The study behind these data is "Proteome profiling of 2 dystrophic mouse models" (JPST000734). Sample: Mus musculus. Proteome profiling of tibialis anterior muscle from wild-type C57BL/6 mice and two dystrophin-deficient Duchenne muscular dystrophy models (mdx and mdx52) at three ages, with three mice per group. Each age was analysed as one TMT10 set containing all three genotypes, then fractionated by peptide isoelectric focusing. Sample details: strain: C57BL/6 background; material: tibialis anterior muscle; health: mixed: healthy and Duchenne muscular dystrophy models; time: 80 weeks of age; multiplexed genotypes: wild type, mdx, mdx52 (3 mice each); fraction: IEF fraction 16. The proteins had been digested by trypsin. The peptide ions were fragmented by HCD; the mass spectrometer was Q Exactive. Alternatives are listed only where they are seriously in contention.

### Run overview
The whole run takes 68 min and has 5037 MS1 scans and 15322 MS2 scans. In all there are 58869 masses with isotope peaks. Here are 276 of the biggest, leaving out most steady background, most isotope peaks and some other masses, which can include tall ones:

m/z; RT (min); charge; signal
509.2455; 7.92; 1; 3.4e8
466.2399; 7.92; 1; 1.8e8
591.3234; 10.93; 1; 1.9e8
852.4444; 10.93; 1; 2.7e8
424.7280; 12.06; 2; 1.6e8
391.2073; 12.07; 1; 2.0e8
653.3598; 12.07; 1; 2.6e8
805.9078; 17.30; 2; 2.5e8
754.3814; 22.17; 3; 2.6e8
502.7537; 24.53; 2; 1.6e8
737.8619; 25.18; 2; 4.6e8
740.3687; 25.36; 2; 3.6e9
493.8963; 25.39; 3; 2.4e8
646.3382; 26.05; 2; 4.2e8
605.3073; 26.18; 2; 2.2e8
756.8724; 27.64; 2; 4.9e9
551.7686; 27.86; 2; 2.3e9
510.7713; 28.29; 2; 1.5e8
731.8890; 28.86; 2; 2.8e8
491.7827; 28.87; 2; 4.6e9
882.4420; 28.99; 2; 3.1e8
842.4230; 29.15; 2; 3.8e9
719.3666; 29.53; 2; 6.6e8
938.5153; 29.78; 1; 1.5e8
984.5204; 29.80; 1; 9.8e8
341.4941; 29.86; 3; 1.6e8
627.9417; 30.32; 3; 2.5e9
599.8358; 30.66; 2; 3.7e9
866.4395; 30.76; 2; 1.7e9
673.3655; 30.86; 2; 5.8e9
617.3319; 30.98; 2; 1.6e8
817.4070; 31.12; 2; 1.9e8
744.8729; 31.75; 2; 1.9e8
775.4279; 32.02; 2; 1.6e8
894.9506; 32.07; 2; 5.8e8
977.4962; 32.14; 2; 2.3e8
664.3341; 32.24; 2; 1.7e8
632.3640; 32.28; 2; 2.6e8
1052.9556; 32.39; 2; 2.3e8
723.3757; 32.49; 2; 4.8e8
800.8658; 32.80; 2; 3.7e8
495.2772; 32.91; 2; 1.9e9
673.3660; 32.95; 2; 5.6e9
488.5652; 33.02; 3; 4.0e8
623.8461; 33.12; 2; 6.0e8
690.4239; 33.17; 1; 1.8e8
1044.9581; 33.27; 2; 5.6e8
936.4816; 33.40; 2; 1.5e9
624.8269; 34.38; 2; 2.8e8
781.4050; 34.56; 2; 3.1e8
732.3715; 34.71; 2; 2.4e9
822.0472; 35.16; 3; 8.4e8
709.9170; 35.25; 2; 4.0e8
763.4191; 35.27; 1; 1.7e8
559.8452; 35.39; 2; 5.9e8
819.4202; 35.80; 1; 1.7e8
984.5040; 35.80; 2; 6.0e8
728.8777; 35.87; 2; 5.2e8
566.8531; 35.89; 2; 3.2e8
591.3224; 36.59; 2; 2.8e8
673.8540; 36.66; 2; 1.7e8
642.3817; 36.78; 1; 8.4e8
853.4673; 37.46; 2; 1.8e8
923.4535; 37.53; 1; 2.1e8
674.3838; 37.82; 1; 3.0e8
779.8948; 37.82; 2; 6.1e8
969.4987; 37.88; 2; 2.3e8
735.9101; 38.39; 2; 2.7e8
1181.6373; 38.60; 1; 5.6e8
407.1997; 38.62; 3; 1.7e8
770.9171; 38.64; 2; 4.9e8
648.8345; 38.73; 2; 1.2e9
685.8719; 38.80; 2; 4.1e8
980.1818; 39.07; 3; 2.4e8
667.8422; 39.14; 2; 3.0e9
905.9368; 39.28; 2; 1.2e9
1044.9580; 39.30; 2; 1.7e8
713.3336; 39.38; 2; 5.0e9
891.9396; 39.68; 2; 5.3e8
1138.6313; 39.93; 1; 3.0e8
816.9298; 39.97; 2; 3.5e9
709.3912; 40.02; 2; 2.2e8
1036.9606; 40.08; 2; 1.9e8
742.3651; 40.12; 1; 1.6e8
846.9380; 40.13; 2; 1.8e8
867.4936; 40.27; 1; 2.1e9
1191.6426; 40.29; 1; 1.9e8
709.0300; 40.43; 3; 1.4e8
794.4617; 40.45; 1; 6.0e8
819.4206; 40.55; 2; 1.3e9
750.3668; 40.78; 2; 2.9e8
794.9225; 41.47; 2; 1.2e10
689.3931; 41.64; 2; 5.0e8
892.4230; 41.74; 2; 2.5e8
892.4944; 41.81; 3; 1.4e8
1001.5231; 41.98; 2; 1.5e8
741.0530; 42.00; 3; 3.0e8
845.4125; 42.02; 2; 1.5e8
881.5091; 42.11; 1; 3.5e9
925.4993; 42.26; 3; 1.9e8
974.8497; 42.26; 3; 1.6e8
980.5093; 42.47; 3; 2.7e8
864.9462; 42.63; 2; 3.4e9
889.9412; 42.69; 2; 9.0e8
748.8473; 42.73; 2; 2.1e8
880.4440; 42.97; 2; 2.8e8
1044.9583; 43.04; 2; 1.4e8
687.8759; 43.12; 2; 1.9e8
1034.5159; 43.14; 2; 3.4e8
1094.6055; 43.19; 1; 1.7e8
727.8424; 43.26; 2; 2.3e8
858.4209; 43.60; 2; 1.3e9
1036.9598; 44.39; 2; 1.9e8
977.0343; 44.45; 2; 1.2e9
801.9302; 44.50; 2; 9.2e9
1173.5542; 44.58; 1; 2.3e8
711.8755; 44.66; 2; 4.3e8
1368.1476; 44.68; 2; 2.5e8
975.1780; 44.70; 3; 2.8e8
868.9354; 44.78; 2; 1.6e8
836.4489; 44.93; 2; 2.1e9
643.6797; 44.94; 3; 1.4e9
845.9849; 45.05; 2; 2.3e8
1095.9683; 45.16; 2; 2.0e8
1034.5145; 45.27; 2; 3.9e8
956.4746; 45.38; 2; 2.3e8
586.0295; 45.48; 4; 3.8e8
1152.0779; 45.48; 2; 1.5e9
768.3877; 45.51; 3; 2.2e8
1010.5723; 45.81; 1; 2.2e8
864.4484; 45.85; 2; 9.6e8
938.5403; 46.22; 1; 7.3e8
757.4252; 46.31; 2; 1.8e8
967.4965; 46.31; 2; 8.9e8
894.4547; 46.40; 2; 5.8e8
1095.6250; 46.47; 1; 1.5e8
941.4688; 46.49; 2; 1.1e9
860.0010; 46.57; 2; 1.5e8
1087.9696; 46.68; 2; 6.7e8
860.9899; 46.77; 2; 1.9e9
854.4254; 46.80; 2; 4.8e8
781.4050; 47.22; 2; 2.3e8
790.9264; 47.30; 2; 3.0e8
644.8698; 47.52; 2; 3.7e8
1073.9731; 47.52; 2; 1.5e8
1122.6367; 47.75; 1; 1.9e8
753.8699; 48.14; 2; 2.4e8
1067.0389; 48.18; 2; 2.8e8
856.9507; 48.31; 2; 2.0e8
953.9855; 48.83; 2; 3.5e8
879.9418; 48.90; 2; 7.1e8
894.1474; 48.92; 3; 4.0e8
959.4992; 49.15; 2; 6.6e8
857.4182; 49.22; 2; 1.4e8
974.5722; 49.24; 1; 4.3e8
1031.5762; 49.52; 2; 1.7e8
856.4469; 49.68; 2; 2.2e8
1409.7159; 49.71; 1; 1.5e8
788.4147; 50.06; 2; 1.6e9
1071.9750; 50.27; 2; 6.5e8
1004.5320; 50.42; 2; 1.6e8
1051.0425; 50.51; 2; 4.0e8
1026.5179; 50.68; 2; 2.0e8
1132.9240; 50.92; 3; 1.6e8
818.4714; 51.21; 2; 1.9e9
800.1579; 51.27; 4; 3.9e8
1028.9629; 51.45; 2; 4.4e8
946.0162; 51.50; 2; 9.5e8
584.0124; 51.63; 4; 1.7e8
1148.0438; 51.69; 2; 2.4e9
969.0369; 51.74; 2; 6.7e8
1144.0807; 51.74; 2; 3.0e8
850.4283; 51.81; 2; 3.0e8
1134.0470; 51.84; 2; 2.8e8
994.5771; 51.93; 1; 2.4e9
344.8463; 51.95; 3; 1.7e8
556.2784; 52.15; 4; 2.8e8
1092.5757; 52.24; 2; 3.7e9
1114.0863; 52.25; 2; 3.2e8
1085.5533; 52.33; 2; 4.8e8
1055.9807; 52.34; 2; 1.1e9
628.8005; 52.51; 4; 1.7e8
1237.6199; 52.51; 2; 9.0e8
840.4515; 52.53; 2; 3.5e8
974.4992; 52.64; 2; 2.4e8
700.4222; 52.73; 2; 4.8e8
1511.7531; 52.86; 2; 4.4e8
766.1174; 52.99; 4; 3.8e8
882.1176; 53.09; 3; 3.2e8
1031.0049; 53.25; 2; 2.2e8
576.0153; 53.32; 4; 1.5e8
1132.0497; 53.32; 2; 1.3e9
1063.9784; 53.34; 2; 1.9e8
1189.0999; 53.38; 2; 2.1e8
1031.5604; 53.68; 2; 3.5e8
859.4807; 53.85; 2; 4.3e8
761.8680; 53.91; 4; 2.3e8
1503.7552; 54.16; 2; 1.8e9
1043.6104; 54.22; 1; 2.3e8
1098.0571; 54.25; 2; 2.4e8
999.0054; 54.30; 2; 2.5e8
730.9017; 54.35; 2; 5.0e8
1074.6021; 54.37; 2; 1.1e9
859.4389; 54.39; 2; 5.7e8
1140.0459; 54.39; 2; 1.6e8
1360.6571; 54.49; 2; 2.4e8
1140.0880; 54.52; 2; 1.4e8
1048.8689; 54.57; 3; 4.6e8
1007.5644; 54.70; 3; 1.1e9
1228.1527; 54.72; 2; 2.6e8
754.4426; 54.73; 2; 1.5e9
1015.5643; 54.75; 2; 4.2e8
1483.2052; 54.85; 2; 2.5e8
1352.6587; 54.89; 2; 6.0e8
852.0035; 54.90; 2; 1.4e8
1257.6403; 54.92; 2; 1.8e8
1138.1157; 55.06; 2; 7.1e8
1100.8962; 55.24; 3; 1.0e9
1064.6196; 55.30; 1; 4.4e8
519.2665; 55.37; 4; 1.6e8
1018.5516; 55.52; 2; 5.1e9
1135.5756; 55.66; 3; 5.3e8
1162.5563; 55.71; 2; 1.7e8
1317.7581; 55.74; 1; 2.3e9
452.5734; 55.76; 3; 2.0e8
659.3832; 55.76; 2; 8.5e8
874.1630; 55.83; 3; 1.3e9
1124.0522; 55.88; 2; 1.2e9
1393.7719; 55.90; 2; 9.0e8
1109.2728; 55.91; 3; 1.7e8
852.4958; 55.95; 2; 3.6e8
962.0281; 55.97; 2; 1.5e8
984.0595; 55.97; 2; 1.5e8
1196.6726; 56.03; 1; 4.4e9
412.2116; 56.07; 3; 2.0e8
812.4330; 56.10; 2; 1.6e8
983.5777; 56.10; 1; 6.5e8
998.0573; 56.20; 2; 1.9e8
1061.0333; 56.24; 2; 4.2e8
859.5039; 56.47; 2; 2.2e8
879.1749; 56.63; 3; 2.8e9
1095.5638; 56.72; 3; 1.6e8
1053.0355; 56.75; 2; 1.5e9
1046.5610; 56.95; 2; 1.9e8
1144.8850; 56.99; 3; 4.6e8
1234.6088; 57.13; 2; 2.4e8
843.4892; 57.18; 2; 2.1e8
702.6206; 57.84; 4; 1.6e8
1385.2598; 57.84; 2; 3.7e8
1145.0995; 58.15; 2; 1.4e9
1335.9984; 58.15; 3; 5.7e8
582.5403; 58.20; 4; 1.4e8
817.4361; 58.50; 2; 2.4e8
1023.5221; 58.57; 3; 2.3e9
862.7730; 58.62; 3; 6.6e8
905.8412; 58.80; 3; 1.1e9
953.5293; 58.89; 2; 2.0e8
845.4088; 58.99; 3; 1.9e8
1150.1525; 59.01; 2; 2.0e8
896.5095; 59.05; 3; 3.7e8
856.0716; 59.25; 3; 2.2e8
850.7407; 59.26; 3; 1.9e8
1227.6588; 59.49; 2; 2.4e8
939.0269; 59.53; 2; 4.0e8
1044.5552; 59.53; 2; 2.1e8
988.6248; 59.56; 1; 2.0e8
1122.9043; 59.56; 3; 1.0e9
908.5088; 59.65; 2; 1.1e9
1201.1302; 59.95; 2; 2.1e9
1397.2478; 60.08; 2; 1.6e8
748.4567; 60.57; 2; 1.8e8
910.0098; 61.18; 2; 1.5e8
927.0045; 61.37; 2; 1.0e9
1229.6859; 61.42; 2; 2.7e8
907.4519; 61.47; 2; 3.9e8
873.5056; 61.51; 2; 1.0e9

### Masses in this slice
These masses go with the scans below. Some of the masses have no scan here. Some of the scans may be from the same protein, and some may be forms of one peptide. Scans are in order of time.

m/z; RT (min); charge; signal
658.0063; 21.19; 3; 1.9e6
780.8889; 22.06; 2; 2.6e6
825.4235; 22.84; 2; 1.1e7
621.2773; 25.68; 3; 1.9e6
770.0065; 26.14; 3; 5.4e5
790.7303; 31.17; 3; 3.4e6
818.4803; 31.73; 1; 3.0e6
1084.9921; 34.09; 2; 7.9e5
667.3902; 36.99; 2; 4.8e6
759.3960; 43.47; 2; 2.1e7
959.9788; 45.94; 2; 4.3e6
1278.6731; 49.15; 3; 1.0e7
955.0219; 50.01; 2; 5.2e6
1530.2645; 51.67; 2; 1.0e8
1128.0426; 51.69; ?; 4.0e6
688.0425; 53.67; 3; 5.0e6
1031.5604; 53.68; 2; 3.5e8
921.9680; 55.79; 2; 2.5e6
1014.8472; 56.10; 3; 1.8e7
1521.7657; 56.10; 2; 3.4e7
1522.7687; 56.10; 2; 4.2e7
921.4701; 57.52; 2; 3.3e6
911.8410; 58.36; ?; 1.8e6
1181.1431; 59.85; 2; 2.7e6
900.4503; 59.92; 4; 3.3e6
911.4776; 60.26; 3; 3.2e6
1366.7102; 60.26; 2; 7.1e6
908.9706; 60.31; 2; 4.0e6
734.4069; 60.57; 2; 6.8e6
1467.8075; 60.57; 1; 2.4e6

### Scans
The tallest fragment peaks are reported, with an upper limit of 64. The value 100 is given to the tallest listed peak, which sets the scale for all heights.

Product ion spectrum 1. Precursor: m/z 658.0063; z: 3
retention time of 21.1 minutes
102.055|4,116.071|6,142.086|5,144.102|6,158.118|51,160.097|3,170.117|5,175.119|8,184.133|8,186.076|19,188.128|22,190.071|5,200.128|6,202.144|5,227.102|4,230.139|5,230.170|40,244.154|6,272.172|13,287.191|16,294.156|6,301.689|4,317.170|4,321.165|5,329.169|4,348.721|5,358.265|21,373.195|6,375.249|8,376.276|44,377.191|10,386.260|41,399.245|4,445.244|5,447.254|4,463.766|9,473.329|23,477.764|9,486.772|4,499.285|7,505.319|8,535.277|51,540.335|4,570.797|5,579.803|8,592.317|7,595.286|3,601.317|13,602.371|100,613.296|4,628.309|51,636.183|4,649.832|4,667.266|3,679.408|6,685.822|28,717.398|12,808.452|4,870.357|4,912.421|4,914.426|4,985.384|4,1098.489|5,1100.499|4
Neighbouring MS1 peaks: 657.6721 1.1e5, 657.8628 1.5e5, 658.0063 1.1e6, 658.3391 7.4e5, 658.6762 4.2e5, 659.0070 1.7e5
Labelled peaks: 102.055 immonium E | 227.102 int. PE | 230.170 whole tag | 244.154 y2-H2O++ | 287.191 b1 | 301.689 y3++ | 348.721 b5++ | 358.265 a2 | 376.276 y1 | 386.260 b2 | 477.764 b7++ | 505.319 y2 | 535.277 b8++ | 540.335 b4 | 570.797 b9++ | 602.371 y3 | 628.309 b10++ | 679.408 b5-NH3 | 685.822 b11++ | 717.398 y4 | 808.452 b6-NH3
Top candidate: [+229.1629]-GVPGREEDADDPEK[+229.1629]
Posterior probability: 99%
Not ruled out: none

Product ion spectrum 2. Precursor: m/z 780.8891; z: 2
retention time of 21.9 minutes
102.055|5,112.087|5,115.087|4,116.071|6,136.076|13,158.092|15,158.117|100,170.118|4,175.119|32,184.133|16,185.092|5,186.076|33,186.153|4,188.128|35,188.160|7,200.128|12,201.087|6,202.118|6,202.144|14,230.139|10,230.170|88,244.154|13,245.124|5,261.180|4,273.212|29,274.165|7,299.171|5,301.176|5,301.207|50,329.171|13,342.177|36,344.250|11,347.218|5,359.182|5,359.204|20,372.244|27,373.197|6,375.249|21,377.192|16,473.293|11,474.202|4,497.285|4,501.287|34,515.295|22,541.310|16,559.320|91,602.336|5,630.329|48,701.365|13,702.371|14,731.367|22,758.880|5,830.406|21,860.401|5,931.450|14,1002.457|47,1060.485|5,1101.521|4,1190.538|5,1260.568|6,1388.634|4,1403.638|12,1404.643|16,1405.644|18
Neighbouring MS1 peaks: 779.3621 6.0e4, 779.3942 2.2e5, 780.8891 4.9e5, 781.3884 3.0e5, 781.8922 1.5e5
Labelled peaks: 102.055 immonium E | 112.087 immonium R-NH3 | 158.092 y1-NH3 | 175.119 y1 | 185.092 int. PS | 201.087 int. AE | 230.170 whole tag | 245.124 y2-NH3 | 273.212 a1 | 301.207 b1 | 342.177 y3-NH3 | 344.250 a2 | 359.204 y3 | 372.244 b2 | 473.293 a3 | 501.287 b3 | 541.310 y5-H2O | 559.320 y5 | 602.336 a4 | 630.329 b4 | 701.365 b5 | 731.367 y7 | 830.406 b6 | 931.450 y9 | 1002.457 b8 | 1060.485 y10 | 1101.521 b9 | 1260.568 y12
Top candidate: [+229.1629]-AAEEAEGDVTPSR
Posterior probability: 99%
Not ruled out: none

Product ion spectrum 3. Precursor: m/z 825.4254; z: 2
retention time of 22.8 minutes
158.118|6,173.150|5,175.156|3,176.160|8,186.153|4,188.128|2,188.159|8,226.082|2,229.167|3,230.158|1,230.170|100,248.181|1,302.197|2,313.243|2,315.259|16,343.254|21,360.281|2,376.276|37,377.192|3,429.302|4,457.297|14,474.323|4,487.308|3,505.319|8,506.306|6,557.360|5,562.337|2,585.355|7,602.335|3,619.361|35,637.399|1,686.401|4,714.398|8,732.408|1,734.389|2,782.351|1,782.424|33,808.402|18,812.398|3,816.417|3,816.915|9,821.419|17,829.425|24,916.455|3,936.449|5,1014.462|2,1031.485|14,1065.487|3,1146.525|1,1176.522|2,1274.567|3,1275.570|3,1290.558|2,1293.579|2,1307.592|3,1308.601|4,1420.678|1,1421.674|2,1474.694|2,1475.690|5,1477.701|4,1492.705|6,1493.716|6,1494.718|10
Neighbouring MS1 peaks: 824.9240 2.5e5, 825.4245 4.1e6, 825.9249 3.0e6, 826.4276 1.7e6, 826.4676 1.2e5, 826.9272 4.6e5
Labelled peaks: 230.170 whole tag | 315.259 a1 | 343.254 b1 | 376.276 y1 | 429.302 a2 | 457.297 b2 | 487.308 y2-H2O | 505.319 y2 | 557.360 a3 | 585.355 b3 | 602.335 y3-NH3 | 619.361 y3 | 686.401 a4 | 714.398 b4 | 734.389 y4 | 812.398 b5-NH3 | 816.417 p-H2O++ | 816.915 p-NH3++ | 821.419 y5 | 829.425 b5 | 916.455 b6 | 936.449 y6 | 1014.462 b7-NH3 | 1031.485 b7 | 1065.487 y7 | 1176.522 y8-NH3 | 1274.567 b9 | 1275.570 b9 isotope | 1290.558 y9-NH3 | 1307.592 y9 | 1308.601 y9 isotope
Top candidate: [+229.1629]-LNQEDSDNEK[+229.1629]
Posterior probability: 99%
Not ruled out: none

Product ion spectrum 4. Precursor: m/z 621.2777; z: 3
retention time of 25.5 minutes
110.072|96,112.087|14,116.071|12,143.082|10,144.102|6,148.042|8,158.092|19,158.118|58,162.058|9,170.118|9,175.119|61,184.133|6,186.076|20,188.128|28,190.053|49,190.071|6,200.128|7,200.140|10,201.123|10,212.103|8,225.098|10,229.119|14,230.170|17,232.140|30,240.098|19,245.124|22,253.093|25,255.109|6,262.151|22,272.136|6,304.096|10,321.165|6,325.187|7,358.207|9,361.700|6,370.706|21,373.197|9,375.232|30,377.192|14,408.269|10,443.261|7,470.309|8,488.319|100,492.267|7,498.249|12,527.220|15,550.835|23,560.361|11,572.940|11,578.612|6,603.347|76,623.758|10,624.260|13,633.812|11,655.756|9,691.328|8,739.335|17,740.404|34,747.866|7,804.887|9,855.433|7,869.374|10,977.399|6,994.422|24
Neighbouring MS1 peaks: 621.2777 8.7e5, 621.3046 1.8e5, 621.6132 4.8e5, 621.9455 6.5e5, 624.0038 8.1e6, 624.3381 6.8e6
Labelled peaks: 110.072 immonium H | 112.087 immonium R-NH3 | 158.092 y1-NH3 | 162.058 a1 | 175.119 y1 | 190.053 b1 | 201.123 int. IS | 225.098 int. DH-CO | 229.119 int. LD | 240.098 b2-CH4SO | 245.124 y2-NH3 | 253.093 int. DH | 262.151 y2 | 272.136 int. DR | 304.096 b2 | 358.207 y3-NH3 | 361.700 y6-H2O++ | 370.706 y6++ | 375.232 y3 | 470.309 y4-H2O | 488.319 y4 | 603.347 y5 | 739.335 b6-CH4SO | 740.404 y6 | 855.433 y7
Top candidate: [+42.0106]-M[+15.9949]NLDRDGM[+15.9949]DHDIISR
Posterior probability: 99%
Not ruled out: none

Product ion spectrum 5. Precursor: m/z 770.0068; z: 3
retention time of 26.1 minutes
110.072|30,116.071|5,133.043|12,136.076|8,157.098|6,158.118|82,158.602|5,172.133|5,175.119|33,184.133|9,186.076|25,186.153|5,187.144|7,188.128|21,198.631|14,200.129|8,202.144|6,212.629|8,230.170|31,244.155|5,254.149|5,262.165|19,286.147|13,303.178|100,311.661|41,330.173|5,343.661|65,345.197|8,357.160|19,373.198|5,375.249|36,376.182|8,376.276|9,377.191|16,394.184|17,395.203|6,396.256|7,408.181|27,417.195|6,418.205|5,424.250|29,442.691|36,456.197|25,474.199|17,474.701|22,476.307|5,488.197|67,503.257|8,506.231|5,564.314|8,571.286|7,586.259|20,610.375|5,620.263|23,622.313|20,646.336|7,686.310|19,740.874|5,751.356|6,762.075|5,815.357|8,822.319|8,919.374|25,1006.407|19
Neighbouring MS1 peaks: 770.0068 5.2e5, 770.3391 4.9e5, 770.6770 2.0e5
Labelled peaks: 110.072 immonium H | 133.043 immonium C(cam) | 175.119 y1 | 212.629 b2++ | 230.170 whole tag | 286.147 b3++ | 303.178 y2 | 343.661 b4++ | 396.256 a2 | 408.181 b5++ | 418.205 y3 | 424.250 b2 | 488.197 b6++ | 571.286 b3 | 586.259 b8-H2O++ | 620.263 y5 | 622.313 b4-CH4SO | 686.310 b4 | 751.356 b5-CH4SO | 815.357 b5 | 822.319 y7 | 919.374 y8 | 1006.407 y9
Top candidate: [+229.1629]-GHM[+15.9949]DEC[+57.0215]LTISPSDSDDQR
Posterior probability: 99%
Not ruled out: none

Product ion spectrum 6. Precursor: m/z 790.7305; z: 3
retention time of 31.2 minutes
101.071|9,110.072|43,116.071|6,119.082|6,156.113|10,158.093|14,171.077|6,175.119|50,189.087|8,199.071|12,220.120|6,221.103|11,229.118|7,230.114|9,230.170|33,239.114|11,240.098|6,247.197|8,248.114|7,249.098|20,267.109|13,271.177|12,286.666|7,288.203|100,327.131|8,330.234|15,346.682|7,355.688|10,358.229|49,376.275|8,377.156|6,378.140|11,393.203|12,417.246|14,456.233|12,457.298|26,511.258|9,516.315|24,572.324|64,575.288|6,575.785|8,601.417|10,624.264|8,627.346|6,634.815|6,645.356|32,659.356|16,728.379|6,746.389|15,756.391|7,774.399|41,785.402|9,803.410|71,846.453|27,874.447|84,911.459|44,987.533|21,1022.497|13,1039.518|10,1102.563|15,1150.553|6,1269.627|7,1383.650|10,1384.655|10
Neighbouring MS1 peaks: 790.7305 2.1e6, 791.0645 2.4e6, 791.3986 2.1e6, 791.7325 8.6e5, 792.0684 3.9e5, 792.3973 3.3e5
Labelled peaks: 101.071 immonium Q | 110.072 immonium H | 158.093 y1-NH3 | 175.119 y1 | 229.118 int. ID | 230.114 int. TQ | 230.170 whole tag | 239.114 int. HE-CO | 249.098 int. HE-H2O | 267.109 int. HE | 271.177 y2-NH3 | 288.203 y2 | 330.234 a1 | 358.229 b1 | 417.246 y3 | 456.233 y7++ | 457.298 b2 | 511.258 y8-H2O++ | 516.315 y4 | 572.324 b3 | 575.288 y9-H2O++ | 575.785 y9-H2O++ isotope | 627.346 y5-H2O | 634.815 y10++ | 645.356 y5 | 659.356 b4 | 728.379 b5-H2O | 746.389 b5 | 756.391 y6-H2O | 774.399 y6 | 785.402 b6-H2O | 803.410 b6 | 846.453 a7 | 874.447 b7 | 911.459 y7 | 987.533 b8 | 1022.497 y8-NH3 | 1039.518 y8 | 1102.563 b9 | 1150.553 y9-NH3 | 1383.650 y11 | 1384.655 y11 isotope
Top candidate: [+229.1629]-QVDSSGAIDTQQHEEVELR
Posterior probability: 99%
Not ruled out: none

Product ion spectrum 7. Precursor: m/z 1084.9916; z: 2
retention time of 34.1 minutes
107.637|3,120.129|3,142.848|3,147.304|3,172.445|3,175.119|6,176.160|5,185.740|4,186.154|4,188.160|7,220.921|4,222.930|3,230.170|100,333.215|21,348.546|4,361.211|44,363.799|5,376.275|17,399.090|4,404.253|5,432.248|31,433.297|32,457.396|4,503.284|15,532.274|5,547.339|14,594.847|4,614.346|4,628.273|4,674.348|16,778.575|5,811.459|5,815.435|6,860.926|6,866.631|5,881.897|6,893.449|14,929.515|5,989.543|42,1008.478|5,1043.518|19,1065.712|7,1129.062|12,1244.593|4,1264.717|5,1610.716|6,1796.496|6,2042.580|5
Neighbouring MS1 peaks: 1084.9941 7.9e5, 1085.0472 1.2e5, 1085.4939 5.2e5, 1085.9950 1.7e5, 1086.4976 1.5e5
Labelled peaks: 230.170 whole tag | 333.215 a1 | 361.211 b1 | 376.275 y1 | 404.253 a2 | 432.248 b2 | 433.297 y2 | 503.284 b3 | 547.339 y3 | 674.348 b5 | 893.449 y5 | 1008.478 y6
Top candidate: [+229.1629]-MAAGNENEDDC[+57.0215]WNGK[+229.1629]
Posterior probability: 99%
Not ruled out: none

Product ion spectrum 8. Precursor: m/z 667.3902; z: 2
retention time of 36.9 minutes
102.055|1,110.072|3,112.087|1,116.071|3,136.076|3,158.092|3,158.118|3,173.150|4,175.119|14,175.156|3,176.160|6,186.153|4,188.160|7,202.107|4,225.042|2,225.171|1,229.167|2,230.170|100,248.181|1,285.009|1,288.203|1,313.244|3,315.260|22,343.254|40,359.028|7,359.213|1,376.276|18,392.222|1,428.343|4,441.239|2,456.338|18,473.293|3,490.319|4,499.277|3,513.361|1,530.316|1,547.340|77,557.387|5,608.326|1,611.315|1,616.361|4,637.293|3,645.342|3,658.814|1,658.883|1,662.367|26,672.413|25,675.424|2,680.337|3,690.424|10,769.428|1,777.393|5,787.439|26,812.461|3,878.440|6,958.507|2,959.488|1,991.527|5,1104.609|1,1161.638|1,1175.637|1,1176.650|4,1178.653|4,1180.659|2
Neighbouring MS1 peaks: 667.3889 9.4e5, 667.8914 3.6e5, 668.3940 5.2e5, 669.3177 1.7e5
Labelled peaks: 230.170 whole tag | 315.260 a1 | 343.254 b1 | 376.276 y1 | 428.343 a2 | 456.338 b2 | 473.293 y2-NH3 | 490.319 y2 | 530.316 y3-NH3 | 547.340 y3 | 557.387 b3 | 645.342 y4-NH3 | 658.883 p-NH3++ | 662.367 y4 | 672.413 b4 | 769.428 b5-H2O | 777.393 y5 | 787.439 b5 | 878.440 y6 | 958.507 b7 | 991.527 y7
Top candidate: [+229.1629]-LLTDDGNK[+229.1629]
Posterior probability: 99%
Not ruled out: none

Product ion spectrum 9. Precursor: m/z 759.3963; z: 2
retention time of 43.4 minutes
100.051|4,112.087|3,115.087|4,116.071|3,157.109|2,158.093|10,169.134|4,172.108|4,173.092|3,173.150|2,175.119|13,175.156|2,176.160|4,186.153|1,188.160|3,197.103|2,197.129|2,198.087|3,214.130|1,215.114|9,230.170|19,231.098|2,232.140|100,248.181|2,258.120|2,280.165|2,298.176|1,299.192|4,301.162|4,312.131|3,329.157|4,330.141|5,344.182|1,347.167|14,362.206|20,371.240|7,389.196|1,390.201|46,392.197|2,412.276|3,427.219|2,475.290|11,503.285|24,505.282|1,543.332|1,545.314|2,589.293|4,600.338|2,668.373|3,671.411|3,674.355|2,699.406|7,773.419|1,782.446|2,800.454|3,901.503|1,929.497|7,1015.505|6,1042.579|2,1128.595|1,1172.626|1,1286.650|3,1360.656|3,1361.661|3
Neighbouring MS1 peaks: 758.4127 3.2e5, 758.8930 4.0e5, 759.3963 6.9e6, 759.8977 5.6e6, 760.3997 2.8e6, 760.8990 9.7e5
Labelled peaks: 112.087 immonium R-NH3 | 157.109 y1-H2O | 158.093 y1-NH3 | 169.134 int. PV-CO | 175.119 y1 | 197.129 int. PV | 214.130 y2-H2O | 215.114 y2-NH3 | 230.170 whole tag | 231.098 int. TE | 232.140 y2 | 280.165 int. PVT-H2O | 298.176 int. PVT | 329.157 y3-H2O | 330.141 y3-NH3 | 344.182 int. TEL | 347.167 y3 | 362.206 a1 | 390.201 b1 | 427.219 int. PVTE | 475.290 a2 | 503.285 b2 | 589.293 y5 | 600.338 b3 | 671.411 a4 | 699.406 b4 | 782.446 b5-H2O | 800.454 b5 | 901.503 a6 | 929.497 b6 | 1015.505 y9 | 1042.579 b7 | 1128.595 y10 | 1286.650 b9
Top candidate: [+229.1629]-C[+57.0215]LPVTELEN[+0.9840]GR
Posterior probability: 99%
Not ruled out: none

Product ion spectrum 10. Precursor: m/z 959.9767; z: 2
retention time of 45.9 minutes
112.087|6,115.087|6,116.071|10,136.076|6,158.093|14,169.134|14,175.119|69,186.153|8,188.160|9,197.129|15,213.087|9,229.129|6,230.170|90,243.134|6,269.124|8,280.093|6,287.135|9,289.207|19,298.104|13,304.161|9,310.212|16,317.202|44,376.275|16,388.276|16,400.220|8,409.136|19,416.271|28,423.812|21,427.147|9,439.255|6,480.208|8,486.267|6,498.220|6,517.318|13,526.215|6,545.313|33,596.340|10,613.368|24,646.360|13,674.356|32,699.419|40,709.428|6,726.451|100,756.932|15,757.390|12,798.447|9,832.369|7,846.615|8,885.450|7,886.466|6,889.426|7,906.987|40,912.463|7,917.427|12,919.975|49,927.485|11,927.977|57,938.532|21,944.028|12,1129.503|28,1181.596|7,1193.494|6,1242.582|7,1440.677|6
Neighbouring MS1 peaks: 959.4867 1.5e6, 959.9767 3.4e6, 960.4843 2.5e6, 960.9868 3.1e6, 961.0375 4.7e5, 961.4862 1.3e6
Labelled peaks: 112.087 immonium R-NH3 | 158.093 y1-NH3 | 169.134 int. PV-CO | 175.119 y1 | 197.129 int. PV | 213.087 int. PD | 230.170 whole tag | 243.134 int. LE | 287.135 y2-NH3 | 289.207 a1 | 304.161 y2 | 310.212 int. IPV | 317.202 b1 | 388.276 a2 | 400.220 y3-NH3 | 416.271 b2 | 439.255 int. PVLE | 517.318 a3 | 545.313 b3 | 596.340 y5-NH3 | 613.368 y5 | 646.360 a4 | 674.356 b4 | 709.428 y6-NH3 | 726.451 y6 | 757.390 b5-CH4SO | 917.427 b6-CH4SO | 927.977 p-CH4SO++ | 938.532 y8 | 1129.503 b8-CH4SO | 1181.596 y10-CH4SO | 1193.494 b8 | 1242.582 b9-CH4SO
Top candidate: [+229.1629]-SVEEM[+15.9949]C[+57.0215]PDIPVLER
Posterior probability: 99%
Not ruled out: none

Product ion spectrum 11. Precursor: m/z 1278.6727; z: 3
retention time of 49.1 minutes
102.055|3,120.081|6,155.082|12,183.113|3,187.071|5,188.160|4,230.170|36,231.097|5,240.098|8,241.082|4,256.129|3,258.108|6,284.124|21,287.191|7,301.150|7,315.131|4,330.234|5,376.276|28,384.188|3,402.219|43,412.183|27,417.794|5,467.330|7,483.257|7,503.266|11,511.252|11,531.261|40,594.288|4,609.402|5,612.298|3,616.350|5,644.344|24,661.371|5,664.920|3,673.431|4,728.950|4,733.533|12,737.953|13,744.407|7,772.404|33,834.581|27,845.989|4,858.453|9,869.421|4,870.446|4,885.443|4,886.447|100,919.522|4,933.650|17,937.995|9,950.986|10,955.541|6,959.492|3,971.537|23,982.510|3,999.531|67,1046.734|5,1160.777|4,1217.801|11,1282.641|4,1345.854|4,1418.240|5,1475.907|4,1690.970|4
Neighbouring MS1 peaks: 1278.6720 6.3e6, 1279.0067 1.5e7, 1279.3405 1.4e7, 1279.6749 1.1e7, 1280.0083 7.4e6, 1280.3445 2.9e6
Labelled peaks: 102.055 immonium E | 120.081 immonium F | 155.082 int. PG | 187.071 int. GE | 230.170 whole tag | 231.097 int. TE | 240.098 int. EQ-H2O | 258.108 int. EQ | 284.124 int. PGE | 287.191 b1 | 315.131 int. GEQ | 376.276 y1 | 402.219 b2 | 412.183 int. PGEQ | 417.794 y3++ | 467.330 y4++ | 503.266 a3 | 511.252 int. PGEQV | 531.261 b3 | 609.402 y7++ | 612.298 int. PGEQVT | 616.350 a4 | 644.344 b4 | 664.920 y8-NH3++ | 673.431 y8++ | 728.950 y9-H2O++ | 733.533 y2 | 737.953 y9++ | 744.407 a5 | 772.404 b5 | 834.581 y3 | 845.989 y11++ | 858.453 a6 | 869.421 b6-NH3 | 886.447 b6 | 919.522 y12++ | 933.650 y4 | 971.537 a7 | 982.510 b7-NH3 | 999.531 b7 | 1046.734 y5 | 1160.777 y6 | 1217.801 y7 | 1282.641 b10 | 1345.854 y8 | 1418.240 y21++ | 1690.970 y11
Top candidate: [+229.1629]-GDELQNIPGEQVTEEQFTDEQGNIVTK[+229.1629]K[+229.1629]
Posterior probability: 99%
Not ruled out: none

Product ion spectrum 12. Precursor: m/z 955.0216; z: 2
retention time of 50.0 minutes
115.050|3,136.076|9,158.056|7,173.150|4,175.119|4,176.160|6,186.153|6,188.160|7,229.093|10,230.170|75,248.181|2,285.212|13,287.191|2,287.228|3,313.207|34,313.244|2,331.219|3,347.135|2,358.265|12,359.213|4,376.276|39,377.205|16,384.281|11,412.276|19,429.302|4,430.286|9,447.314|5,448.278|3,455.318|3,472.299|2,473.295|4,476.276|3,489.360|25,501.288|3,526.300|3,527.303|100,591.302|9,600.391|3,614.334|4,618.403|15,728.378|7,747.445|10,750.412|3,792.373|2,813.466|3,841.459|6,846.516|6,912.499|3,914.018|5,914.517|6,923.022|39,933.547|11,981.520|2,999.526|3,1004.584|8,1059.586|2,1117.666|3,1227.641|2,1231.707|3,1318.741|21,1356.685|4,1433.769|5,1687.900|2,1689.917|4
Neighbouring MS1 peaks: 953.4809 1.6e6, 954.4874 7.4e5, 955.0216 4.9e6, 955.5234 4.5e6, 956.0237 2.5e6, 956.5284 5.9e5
Labelled peaks: 230.170 whole tag | 358.265 y1-H2O | 376.276 y1 | 377.205 b1 | 412.276 b2-CH4SO | 448.278 a2 | 476.276 b2 | 489.360 y2 | 527.303 b3-CH4SO | 591.302 b3 | 600.391 y3-H2O | 614.334 b4-CH4SO | 618.403 y3 | 728.378 b5-CH4SO | 747.445 y4 | 792.373 b5 | 841.459 b6-CH4SO | 846.516 y5 | 912.499 b7-CH4SO | 923.022 p-CH4SO++ | 933.547 y6 | 999.526 b8-CH4SO | 1004.584 y7 | 1117.666 y8 | 1227.641 b10-CH4SO | 1231.707 y9 | 1318.741 y10 | 1356.685 b11-CH4SO | 1433.769 y11
Top candidate: [+229.1629]-M[+15.9949]VN[+0.9840]SNLASVEELK[+229.1629]
Posterior probability: 99%
Not ruled out: none

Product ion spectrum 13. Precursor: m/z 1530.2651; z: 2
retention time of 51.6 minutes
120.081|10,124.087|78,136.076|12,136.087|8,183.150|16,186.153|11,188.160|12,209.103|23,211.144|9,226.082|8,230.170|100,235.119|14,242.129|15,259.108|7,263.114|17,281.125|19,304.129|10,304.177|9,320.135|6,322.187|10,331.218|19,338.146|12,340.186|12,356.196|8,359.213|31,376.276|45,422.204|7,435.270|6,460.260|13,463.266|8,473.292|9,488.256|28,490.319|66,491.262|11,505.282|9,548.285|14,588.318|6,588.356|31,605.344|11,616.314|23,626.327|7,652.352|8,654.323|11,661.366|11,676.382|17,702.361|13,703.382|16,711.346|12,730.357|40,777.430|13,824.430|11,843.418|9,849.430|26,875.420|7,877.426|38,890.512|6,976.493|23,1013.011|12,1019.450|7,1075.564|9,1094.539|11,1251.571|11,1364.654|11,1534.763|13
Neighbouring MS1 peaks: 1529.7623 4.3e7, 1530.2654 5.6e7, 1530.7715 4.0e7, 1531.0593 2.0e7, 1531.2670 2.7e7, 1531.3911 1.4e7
Labelled peaks: 120.081 immonium F | 230.170 whole tag | 331.218 a1 | 359.213 b1 | 376.276 y1 | 460.260 a2 | 473.292 y2-NH3 | 488.256 b2 | 490.319 y2 | 588.318 a3 | 605.344 y3 | 616.314 b3 | 676.382 y4 | 702.361 a4 | 730.357 b4 | 777.430 y5 | 849.430 a5 | 877.426 b5 | 890.512 y6 | 976.493 b6 | 1075.564 b7
Top candidate: [+229.1629]-EEQNFVVQNEINNM[+15.9949]SFLTADNK[+229.1629] with an M+1 precursor
Posterior probability: 95%
Not ruled out: none

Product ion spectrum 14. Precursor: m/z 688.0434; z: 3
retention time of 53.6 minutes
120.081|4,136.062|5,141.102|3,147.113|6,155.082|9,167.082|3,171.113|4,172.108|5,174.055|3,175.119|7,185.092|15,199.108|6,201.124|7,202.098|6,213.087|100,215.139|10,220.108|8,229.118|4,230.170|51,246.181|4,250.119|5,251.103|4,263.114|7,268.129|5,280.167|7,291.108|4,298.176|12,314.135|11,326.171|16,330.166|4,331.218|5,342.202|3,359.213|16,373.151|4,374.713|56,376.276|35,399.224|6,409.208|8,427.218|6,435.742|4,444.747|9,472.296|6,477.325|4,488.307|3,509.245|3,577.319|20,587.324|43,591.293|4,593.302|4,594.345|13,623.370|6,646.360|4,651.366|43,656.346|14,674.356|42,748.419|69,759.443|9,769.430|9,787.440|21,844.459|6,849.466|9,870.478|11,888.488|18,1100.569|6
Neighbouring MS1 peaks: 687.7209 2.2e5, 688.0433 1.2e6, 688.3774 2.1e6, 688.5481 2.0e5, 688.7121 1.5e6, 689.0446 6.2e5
Labelled peaks: 155.082 int. PG | 171.113 int. TP-CO | 185.092 int. PD-CO | 199.108 int. TP | 201.124 int. SI | 213.087 int. PD | 215.139 int. IT | 229.118 int. LD | 230.170 whole tag | 314.135 int. TPD | 326.171 int. PDI | 330.166 int. DIT | 331.218 a1 | 359.213 b1 | 373.151 int. PGW[+31.9898] | 374.713 y4++ | 376.276 y1 | 399.224 int. SITP | 427.218 int. ITPD | 472.296 b2 | 577.319 y2-NH3 | 587.324 b3 | 594.345 y2 | 646.360 a4 | 651.366 y3 | 656.346 b4-H2O | 674.356 b4 | 748.419 y4 | 759.443 a5 | 769.430 b5-H2O | 787.440 b5 | 849.466 y5 | 870.478 b6-H2O | 888.488 b6 | 1100.569 b8
Top candidate: [+229.1629]-ELDSITPDITPGW[+31.9898]K[+229.1629]
Posterior probability: 90%
Not ruled out: none

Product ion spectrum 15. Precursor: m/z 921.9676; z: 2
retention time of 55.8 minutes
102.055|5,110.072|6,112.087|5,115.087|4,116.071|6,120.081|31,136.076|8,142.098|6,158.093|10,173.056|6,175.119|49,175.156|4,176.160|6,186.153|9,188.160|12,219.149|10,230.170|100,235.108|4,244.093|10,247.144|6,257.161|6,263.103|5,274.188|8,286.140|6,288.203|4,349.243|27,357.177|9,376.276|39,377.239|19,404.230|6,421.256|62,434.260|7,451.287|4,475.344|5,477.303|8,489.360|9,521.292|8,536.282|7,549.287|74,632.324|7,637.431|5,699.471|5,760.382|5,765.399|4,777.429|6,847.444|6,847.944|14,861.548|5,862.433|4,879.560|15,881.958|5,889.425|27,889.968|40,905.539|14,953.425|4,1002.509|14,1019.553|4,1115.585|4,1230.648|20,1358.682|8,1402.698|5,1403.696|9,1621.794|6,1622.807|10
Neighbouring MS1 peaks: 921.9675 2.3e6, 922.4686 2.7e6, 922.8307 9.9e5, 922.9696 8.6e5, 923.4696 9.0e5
Labelled peaks: 102.055 immonium E | 112.087 immonium R-NH3 | 120.081 immonium F | 158.093 y1-NH3 | 173.056 int. GD | 175.119 y1 | 219.149 int. FV-CO | 230.170 whole tag | 235.108 int. N[+0.9840]F-CO | 244.093 int. QN[+0.9840] | 247.144 int. FV | 257.161 y2-NH3 | 263.103 int. N[+0.9840]F | 274.188 y2 | 349.243 a1 | 357.177 int. IQN[+0.9840] | 377.239 b1 | 404.230 y3-NH3 | 421.256 y3 | 434.260 b2 | 521.292 a3 | 536.282 y4 | 549.287 b3 | 632.324 b4-CH4SO | 760.382 b5-CH4SO | 777.429 y6 | 889.425 b6-CH4SO | 889.968 p-CH4SO++ | 953.425 b6 | 1002.509 b7-CH4SO | 1019.553 y8 | 1230.648 y10-CH4SO | 1358.682 b10-CH4SO | 1402.698 y12-CH4SO
Top candidate: [+229.1629]-FGDM[+15.9949]QEIIQN[+0.9840]FVR
Posterior probability: 99%
Not ruled out: none

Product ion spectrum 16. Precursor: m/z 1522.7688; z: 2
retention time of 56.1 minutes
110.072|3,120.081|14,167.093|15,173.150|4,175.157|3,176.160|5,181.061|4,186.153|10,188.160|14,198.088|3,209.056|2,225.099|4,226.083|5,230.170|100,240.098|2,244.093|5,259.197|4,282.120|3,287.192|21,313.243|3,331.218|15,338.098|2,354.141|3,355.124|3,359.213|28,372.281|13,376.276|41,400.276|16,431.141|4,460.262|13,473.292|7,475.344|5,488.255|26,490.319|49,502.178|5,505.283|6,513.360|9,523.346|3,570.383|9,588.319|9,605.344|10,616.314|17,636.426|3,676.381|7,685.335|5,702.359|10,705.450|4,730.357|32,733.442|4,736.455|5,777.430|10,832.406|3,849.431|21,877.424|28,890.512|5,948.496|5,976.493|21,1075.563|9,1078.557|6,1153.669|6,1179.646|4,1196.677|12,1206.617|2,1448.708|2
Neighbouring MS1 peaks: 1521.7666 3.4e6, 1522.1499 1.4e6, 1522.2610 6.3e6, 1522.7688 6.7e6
Labelled peaks: 120.081 immonium F | 226.083 int. NE-H2O | 230.170 whole tag | 244.093 int. NE | 331.218 a1 | 359.213 b1 | 376.276 y1 | 460.262 a2 | 473.292 y2-NH3 | 488.255 b2 | 490.319 y2 | 588.319 a3 | 605.344 y3 | 616.314 b3 | 676.381 y4 | 702.359 a4 | 730.357 b4 | 777.430 y5 | 849.431 a5 | 877.424 b5 | 890.512 y6 | 948.496 a6 | 976.493 b6 | 1075.563 b7
Top candidate: [+229.1629]-EEQNFVVQNEINNMSFLTADNK[+229.1629] with an M+2 precursor
Posterior probability: 95%
Not ruled out: none

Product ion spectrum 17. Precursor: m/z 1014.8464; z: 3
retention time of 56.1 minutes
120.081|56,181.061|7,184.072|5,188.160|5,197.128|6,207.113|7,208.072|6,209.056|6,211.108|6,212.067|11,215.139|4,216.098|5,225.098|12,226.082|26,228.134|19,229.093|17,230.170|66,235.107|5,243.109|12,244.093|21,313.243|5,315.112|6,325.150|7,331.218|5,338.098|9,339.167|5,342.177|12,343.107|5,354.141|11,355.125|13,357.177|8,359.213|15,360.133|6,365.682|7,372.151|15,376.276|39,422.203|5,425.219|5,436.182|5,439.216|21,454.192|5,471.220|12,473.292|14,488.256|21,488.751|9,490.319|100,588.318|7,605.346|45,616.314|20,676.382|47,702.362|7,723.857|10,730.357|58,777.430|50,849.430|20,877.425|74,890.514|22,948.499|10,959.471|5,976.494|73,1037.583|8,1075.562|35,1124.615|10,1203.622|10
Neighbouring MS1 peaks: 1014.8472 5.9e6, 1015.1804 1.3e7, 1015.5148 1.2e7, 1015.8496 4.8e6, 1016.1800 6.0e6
Labelled peaks: 120.081 immonium F | 197.128 int. LT-H2O | 207.113 int. SF-CO | 215.139 int. LT | 216.098 int. NE-CO | 226.082 int. NE-H2O | 228.134 int. VQ | 229.093 int. NN | 230.170 whole tag | 235.107 int. SF | 243.109 int. QN | 244.093 int. NE | 331.218 a1 | 339.167 int. NEI-H2O | 342.177 int. VQN | 354.141 int. EQN-H2O | 357.177 int. NEI | 359.213 b1 | 360.133 int. NNM | 372.151 int. EQN | 376.276 y1 | 471.220 int. VQNE | 473.292 y2-NH3 | 488.256 b2 | 490.319 y2 | 588.318 a3 | 605.346 y3 | 616.314 b3 | 676.382 y4 | 702.362 a4 | 730.357 b4 | 777.430 y5 | 849.430 a5 | 877.425 b5 | 890.514 y6 | 948.499 a6 | 959.471 b6-NH3 | 976.494 b6 | 1037.583 y7 | 1075.562 b7 | 1124.615 y8 | 1203.622 b8
Top candidate: [+229.1629]-EEQNFVVQNEINNMSFLTADNK[+229.1629]
Posterior probability: 99%
Not ruled out: none

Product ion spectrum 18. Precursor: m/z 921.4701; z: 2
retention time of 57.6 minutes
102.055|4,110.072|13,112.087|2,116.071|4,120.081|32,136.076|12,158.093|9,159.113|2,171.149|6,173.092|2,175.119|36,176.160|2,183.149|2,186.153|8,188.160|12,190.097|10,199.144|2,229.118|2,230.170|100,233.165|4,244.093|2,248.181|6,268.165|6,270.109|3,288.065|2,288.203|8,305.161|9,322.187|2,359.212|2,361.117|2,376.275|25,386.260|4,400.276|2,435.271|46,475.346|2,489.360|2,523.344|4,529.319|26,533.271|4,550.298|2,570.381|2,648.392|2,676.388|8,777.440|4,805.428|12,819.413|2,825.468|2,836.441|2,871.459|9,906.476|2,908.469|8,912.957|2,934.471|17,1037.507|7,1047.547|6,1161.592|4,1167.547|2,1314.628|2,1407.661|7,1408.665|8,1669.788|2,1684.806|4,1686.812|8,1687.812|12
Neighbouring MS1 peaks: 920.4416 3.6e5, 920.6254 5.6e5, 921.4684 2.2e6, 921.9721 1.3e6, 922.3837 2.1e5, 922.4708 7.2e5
Labelled peaks: 102.055 immonium E | 112.087 immonium R-NH3 | 120.081 immonium F | 158.093 y1-NH3 | 175.119 y1 | 229.118 int. DL | 230.170 whole tag | 305.161 y2-NH3 | 322.187 y2 | 361.117 int. NMD | 435.271 y3 | 529.319 b2 | 533.271 y4-NH3 | 550.298 y4 | 648.392 a3 | 676.388 b3 | 805.428 b4 | 906.476 a5 | 908.469 y7 | 912.957 p-NH3++ | 934.471 b5 | 1037.507 y8 | 1047.547 b6 | 1161.592 b7 | 1407.661 b9 | 1408.665 b9 isotope
Top candidate: [+229.1629]-AK[+100.0160]FEELNMDLFR
Posterior probability: 90%
Not ruled out: none

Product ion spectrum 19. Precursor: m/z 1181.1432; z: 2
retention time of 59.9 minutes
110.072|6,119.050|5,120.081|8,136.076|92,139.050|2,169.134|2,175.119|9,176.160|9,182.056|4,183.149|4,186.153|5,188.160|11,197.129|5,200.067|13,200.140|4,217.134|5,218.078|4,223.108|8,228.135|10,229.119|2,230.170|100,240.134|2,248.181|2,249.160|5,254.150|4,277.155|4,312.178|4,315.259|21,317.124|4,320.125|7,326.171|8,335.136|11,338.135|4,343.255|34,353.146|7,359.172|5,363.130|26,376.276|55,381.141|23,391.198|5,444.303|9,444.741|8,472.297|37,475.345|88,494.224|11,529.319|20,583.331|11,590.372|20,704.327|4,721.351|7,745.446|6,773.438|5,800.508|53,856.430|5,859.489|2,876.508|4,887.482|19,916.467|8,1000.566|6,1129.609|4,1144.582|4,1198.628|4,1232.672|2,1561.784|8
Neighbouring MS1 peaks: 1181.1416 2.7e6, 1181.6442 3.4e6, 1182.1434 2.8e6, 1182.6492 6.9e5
Labelled peaks: 120.081 immonium F | 200.140 int. NI-CO | 228.135 int. NI | 229.119 int. ID | 230.170 whole tag | 315.259 a1 | 326.171 int. DPI | 343.255 b1 | 359.172 int. PFN | 376.276 y1 | 444.303 a2 | 472.297 b2 | 475.345 y2 | 529.319 b3 | 590.372 y3 | 745.446 a5 | 773.438 b5 | 800.508 y5 | 859.489 a6 | 887.482 b6 | 1000.566 b7 | 1129.609 b8 | 1198.628 b9-H2O | 1232.672 y9 | 1561.784 b12
Top candidate: [+229.1629]-LEGPFNIESVMDPIDVK[+229.1629]
Posterior probability: 99%
Not ruled out: none

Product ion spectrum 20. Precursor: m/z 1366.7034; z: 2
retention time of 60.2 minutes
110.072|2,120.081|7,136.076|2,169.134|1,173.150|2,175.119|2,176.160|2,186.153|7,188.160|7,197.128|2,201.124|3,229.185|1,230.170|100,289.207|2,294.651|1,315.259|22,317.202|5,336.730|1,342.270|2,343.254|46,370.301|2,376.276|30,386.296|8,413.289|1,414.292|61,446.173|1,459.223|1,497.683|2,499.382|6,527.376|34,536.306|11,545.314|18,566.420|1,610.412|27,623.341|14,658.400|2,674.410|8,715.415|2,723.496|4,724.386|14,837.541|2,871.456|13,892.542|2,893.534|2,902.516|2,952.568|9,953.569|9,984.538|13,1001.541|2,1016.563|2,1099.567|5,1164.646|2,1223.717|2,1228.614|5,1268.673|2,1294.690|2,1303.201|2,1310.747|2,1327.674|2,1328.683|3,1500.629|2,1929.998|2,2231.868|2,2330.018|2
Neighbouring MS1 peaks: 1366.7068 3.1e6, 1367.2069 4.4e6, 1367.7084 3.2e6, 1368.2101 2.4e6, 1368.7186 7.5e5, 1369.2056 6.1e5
Labelled peaks: 120.081 immonium F | 230.170 whole tag | 315.259 a1 | 343.254 b1 | 376.276 y1 | 386.296 a2 | 414.292 b2 | 499.382 a3 | 527.376 b3 | 536.306 y2 | 610.412 b4-CH4SO | 623.341 y3 | 674.410 b4 | 723.496 b5-CH4SO | 724.386 y4 | 837.541 b6-CH4SO | 871.456 y5 | 952.568 b7-CH4SO | 953.569 b7-CH4SO isotope | 984.538 y6 | 1016.563 b7 | 1099.567 y7 | 1228.614 y8 | 1327.674 y9 | 1328.683 y9 isotope
Top candidate: [+229.1629]-LALM[+15.9949]LNDM[+15.9949]ELVEDIFTSC[+57.0215]K[+229.1629]
Posterior probability: 99%
Not ruled out: none

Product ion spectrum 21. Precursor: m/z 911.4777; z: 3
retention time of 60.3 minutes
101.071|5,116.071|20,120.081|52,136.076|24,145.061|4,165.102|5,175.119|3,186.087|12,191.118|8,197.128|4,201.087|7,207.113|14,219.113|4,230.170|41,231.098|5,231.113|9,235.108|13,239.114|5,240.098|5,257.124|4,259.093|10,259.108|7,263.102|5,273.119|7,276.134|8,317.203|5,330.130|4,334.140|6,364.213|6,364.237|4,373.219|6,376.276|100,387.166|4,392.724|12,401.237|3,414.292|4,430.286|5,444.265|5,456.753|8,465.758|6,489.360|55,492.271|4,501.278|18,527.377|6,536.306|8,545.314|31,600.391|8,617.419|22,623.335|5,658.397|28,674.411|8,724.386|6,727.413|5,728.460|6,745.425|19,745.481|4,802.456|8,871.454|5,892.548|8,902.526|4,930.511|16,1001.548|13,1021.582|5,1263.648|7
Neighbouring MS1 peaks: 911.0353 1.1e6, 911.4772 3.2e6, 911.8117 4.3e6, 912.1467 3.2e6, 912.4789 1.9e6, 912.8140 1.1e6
The same neutral mass as scan 20, in a different charge state and at about the same time. Recurring here: that scan's b2, b3, b4, y1, y2, y3, y4 and y5.
Labelled peaks: 120.081 immonium F | 230.170 whole tag | 376.276 y1 | 414.292 b2 | 527.377 b3 | 536.306 y2 | 623.335 y3 | 674.411 b4 | 724.386 y4 | 871.454 y5
Top candidate: [+229.1629]-LALM[+15.9949]LNDM[+15.9949]ELVEDIFTSC[+57.0215]K[+229.1629]
Posterior probability: 90%
Not ruled out: none

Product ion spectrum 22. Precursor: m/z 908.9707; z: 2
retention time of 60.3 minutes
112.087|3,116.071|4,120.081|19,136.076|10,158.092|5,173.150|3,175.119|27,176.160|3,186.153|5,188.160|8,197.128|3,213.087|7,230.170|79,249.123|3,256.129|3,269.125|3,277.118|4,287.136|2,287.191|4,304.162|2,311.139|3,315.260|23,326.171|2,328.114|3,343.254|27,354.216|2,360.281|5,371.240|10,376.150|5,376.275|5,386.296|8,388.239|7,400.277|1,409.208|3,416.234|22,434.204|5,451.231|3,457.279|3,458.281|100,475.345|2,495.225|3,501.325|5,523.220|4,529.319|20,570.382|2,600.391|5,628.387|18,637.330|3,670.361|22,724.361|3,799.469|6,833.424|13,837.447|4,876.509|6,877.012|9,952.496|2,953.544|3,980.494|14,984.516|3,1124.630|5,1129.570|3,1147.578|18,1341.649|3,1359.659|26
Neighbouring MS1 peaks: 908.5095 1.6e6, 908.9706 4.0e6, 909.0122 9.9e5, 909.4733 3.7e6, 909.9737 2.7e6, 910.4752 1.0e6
Labelled peaks: 112.087 immonium R-NH3 | 120.081 immonium F | 136.076 immonium Y | 158.092 y1-NH3 | 175.119 y1 | 213.087 int. DP | 230.170 whole tag | 249.123 int. FE-CO | 277.118 int. FE | 287.136 y2-NH3 | 304.162 y2 | 311.139 int. YF | 315.260 a1 | 328.114 int. DPD | 343.254 b1 | 376.150 int. PDY | 434.204 y3-NH3 | 451.231 y3 | 458.281 b2 | 523.220 int. PDYF | 637.330 y5 | 670.361 b4 | 724.361 y6 | 833.424 b5 | 837.447 y7 | 952.496 a6 | 980.494 b6 | 984.516 y8 | 1129.570 y9-H2O | 1147.578 y9 | 1341.649 y11-H2O | 1359.659 y11
Top candidate: [+229.1629]-LDPDYFISSVFER
Posterior probability: 99%
Not ruled out: none

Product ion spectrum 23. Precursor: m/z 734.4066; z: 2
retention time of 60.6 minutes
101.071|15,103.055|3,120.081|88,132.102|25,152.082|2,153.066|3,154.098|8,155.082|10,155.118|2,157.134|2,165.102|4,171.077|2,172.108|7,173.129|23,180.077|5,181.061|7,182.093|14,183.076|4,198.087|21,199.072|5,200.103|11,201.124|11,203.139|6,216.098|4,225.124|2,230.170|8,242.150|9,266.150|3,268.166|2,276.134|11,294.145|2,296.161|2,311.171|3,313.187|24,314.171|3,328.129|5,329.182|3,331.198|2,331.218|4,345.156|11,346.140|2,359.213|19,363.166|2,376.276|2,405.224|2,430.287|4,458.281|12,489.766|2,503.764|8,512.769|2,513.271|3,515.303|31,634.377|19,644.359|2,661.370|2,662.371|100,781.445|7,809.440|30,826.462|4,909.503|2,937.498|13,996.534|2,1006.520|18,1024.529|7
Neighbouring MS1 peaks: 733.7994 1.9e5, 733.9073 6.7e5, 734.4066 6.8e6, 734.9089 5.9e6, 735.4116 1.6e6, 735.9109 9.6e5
Labelled peaks: 101.071 immonium Q | 120.081 immonium F | 132.102 y1 | 172.108 int. QA-CO | 173.129 int. SI-CO | 198.087 int. QS-H2O | 200.103 int. QA | 201.124 int. SI | 203.139 y2 | 216.098 int. QS | 230.170 whole tag | 242.150 int. IQ | 276.134 int. FQ | 311.171 int. QSI-H2O | 313.187 y3-H2O | 314.171 y3-NH3 | 329.182 int. QSI | 331.198 y3 | 331.218 a1 | 345.156 int. FQS-H2O | 359.213 b1 | 363.166 int. FQS | 430.287 a2 | 458.281 b2 | 515.303 b3 | 634.377 a4 | 644.359 b4-H2O | 662.371 b4 | 781.445 a5 | 809.440 b5 | 909.503 a6 | 937.498 b6 | 996.534 a7 | 1006.520 b7-H2O | 1024.529 b7
Top candidate: [+229.1629]-EVGFFQSIQAL
Posterior probability: 99%
Not ruled out: none

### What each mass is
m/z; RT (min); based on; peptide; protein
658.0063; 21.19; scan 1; [+229.1629]-GVPGREEDADDPEK[+229.1629]; Ryr1
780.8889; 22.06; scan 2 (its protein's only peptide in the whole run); [+229.1629]-AAEEAEGDVTPSR; Tacc2 (rests on one peptide)
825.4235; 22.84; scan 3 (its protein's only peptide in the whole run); [+229.1629]-LNQEDSDNEK[+229.1629]; Hook3 (rests on one peptide)
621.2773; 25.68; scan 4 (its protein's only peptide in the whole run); [+42.0106]-M[+15.9949]NLDRDGM[+15.9949]DHDIISR; Schip1 (rests on one peptide)
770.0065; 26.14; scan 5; [+229.1629]-GHM[+15.9949]DEC[+57.0215]LTISPSDSDDQR; Ryr1
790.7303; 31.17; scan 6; [+229.1629]-QVDSSGAIDTQQHEEVELR; Ank1
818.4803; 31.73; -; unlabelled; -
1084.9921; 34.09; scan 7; [+229.1629]-MAAGNENEDDC[+57.0215]WNGK[+229.1629]; Gpc4
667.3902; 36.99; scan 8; [+229.1629]-LLTDDGNK[+229.1629]; Psmd2
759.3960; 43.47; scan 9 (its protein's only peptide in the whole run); [+229.1629]-C[+57.0215]LPVTELEN[+0.9840]GR; Cfh (rests on one peptide)
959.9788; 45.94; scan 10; [+229.1629]-SVEEM[+15.9949]C[+57.0215]PDIPVLER; Ryr1
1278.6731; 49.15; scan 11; [+229.1629]-GDELQNIPGEQVTEEQFTDEQGNIVTK[+229.1629]K[+229.1629]; Ank1
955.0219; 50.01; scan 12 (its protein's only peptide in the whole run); [+229.1629]-M[+15.9949]VN[+0.9840]SNLASVEELK[+229.1629]; Pdha1 (rests on one peptide)
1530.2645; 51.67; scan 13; [+229.1629]-EEQNFVVQNEINNM[+15.9949]SFLTADNK[+229.1629] with an M+1 precursor; Ryr1
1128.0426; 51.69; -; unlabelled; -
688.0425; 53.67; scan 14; [+229.1629]-ELDSITPDITPGW[+31.9898]K[+229.1629]; Immt
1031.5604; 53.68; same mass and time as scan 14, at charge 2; [+229.1629]-ELDSITPDITPGW[+31.9898]K[+229.1629]; Immt
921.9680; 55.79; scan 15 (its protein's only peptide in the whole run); [+229.1629]-FGDM[+15.9949]QEIIQN[+0.9840]FVR; Ndrg2 (rests on one peptide)
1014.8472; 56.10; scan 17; [+229.1629]-EEQNFVVQNEINNMSFLTADNK[+229.1629]; Ryr1
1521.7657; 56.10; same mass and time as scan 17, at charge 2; [+229.1629]-EEQNFVVQNEINNMSFLTADNK[+229.1629]; Ryr1
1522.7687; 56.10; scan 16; [+229.1629]-EEQNFVVQNEINNMSFLTADNK[+229.1629] with an M+2 precursor; Ryr1
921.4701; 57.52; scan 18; [+229.1629]-AK[+100.0160]FEELNMDLFR; Hspa5
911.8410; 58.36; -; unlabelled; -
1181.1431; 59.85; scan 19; [+229.1629]-LEGPFNIESVMDPIDVK[+229.1629]; Gpc4 (or a close relative)
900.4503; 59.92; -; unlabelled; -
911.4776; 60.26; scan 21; [+229.1629]-LALM[+15.9949]LNDM[+15.9949]ELVEDIFTSC[+57.0215]K[+229.1629]; Psmd2
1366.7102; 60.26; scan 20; [+229.1629]-LALM[+15.9949]LNDM[+15.9949]ELVEDIFTSC[+57.0215]K[+229.1629]; Psmd2
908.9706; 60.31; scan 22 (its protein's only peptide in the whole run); [+229.1629]-LDPDYFISSVFER; Ubr3 (rests on one peptide)
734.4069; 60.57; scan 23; [+229.1629]-EVGFFQSIQAL; Ryr1
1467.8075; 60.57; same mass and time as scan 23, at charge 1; [+229.1629]-EVGFFQSIQAL; Ryr1

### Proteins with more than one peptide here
- Scans 1, 5, 10, 13, 16, 17 and 23: 5 peptides of Ryanodine receptor 1 (Ryr1, E9PZQ0). These scans cover residues 226-243, 3236-3249, 3455-3476, 3579-3592 and 3828-3838 of its 5035 residues.
- Scans 6 and 11: 2 peptides of Ankyrin-1 (Ank1, Q02357). These scans cover residues 1781-1808 and 1816-1834 of its 1862 residues.
- Scans 7 and 19: 2 peptides of Glypican-4 (Gpc4, P51655). These scans cover residues 302-318 and 413-427 of its 557 residues. 1 of the peptides could also come from a close relative.
- Scans 8, 20 and 21: 2 peptides of 26S proteasome non-ATPase regulatory subunit 2 (Psmd2, Q8VDM4). These scans cover residues 268-286 and 390-397 of its 908 residues.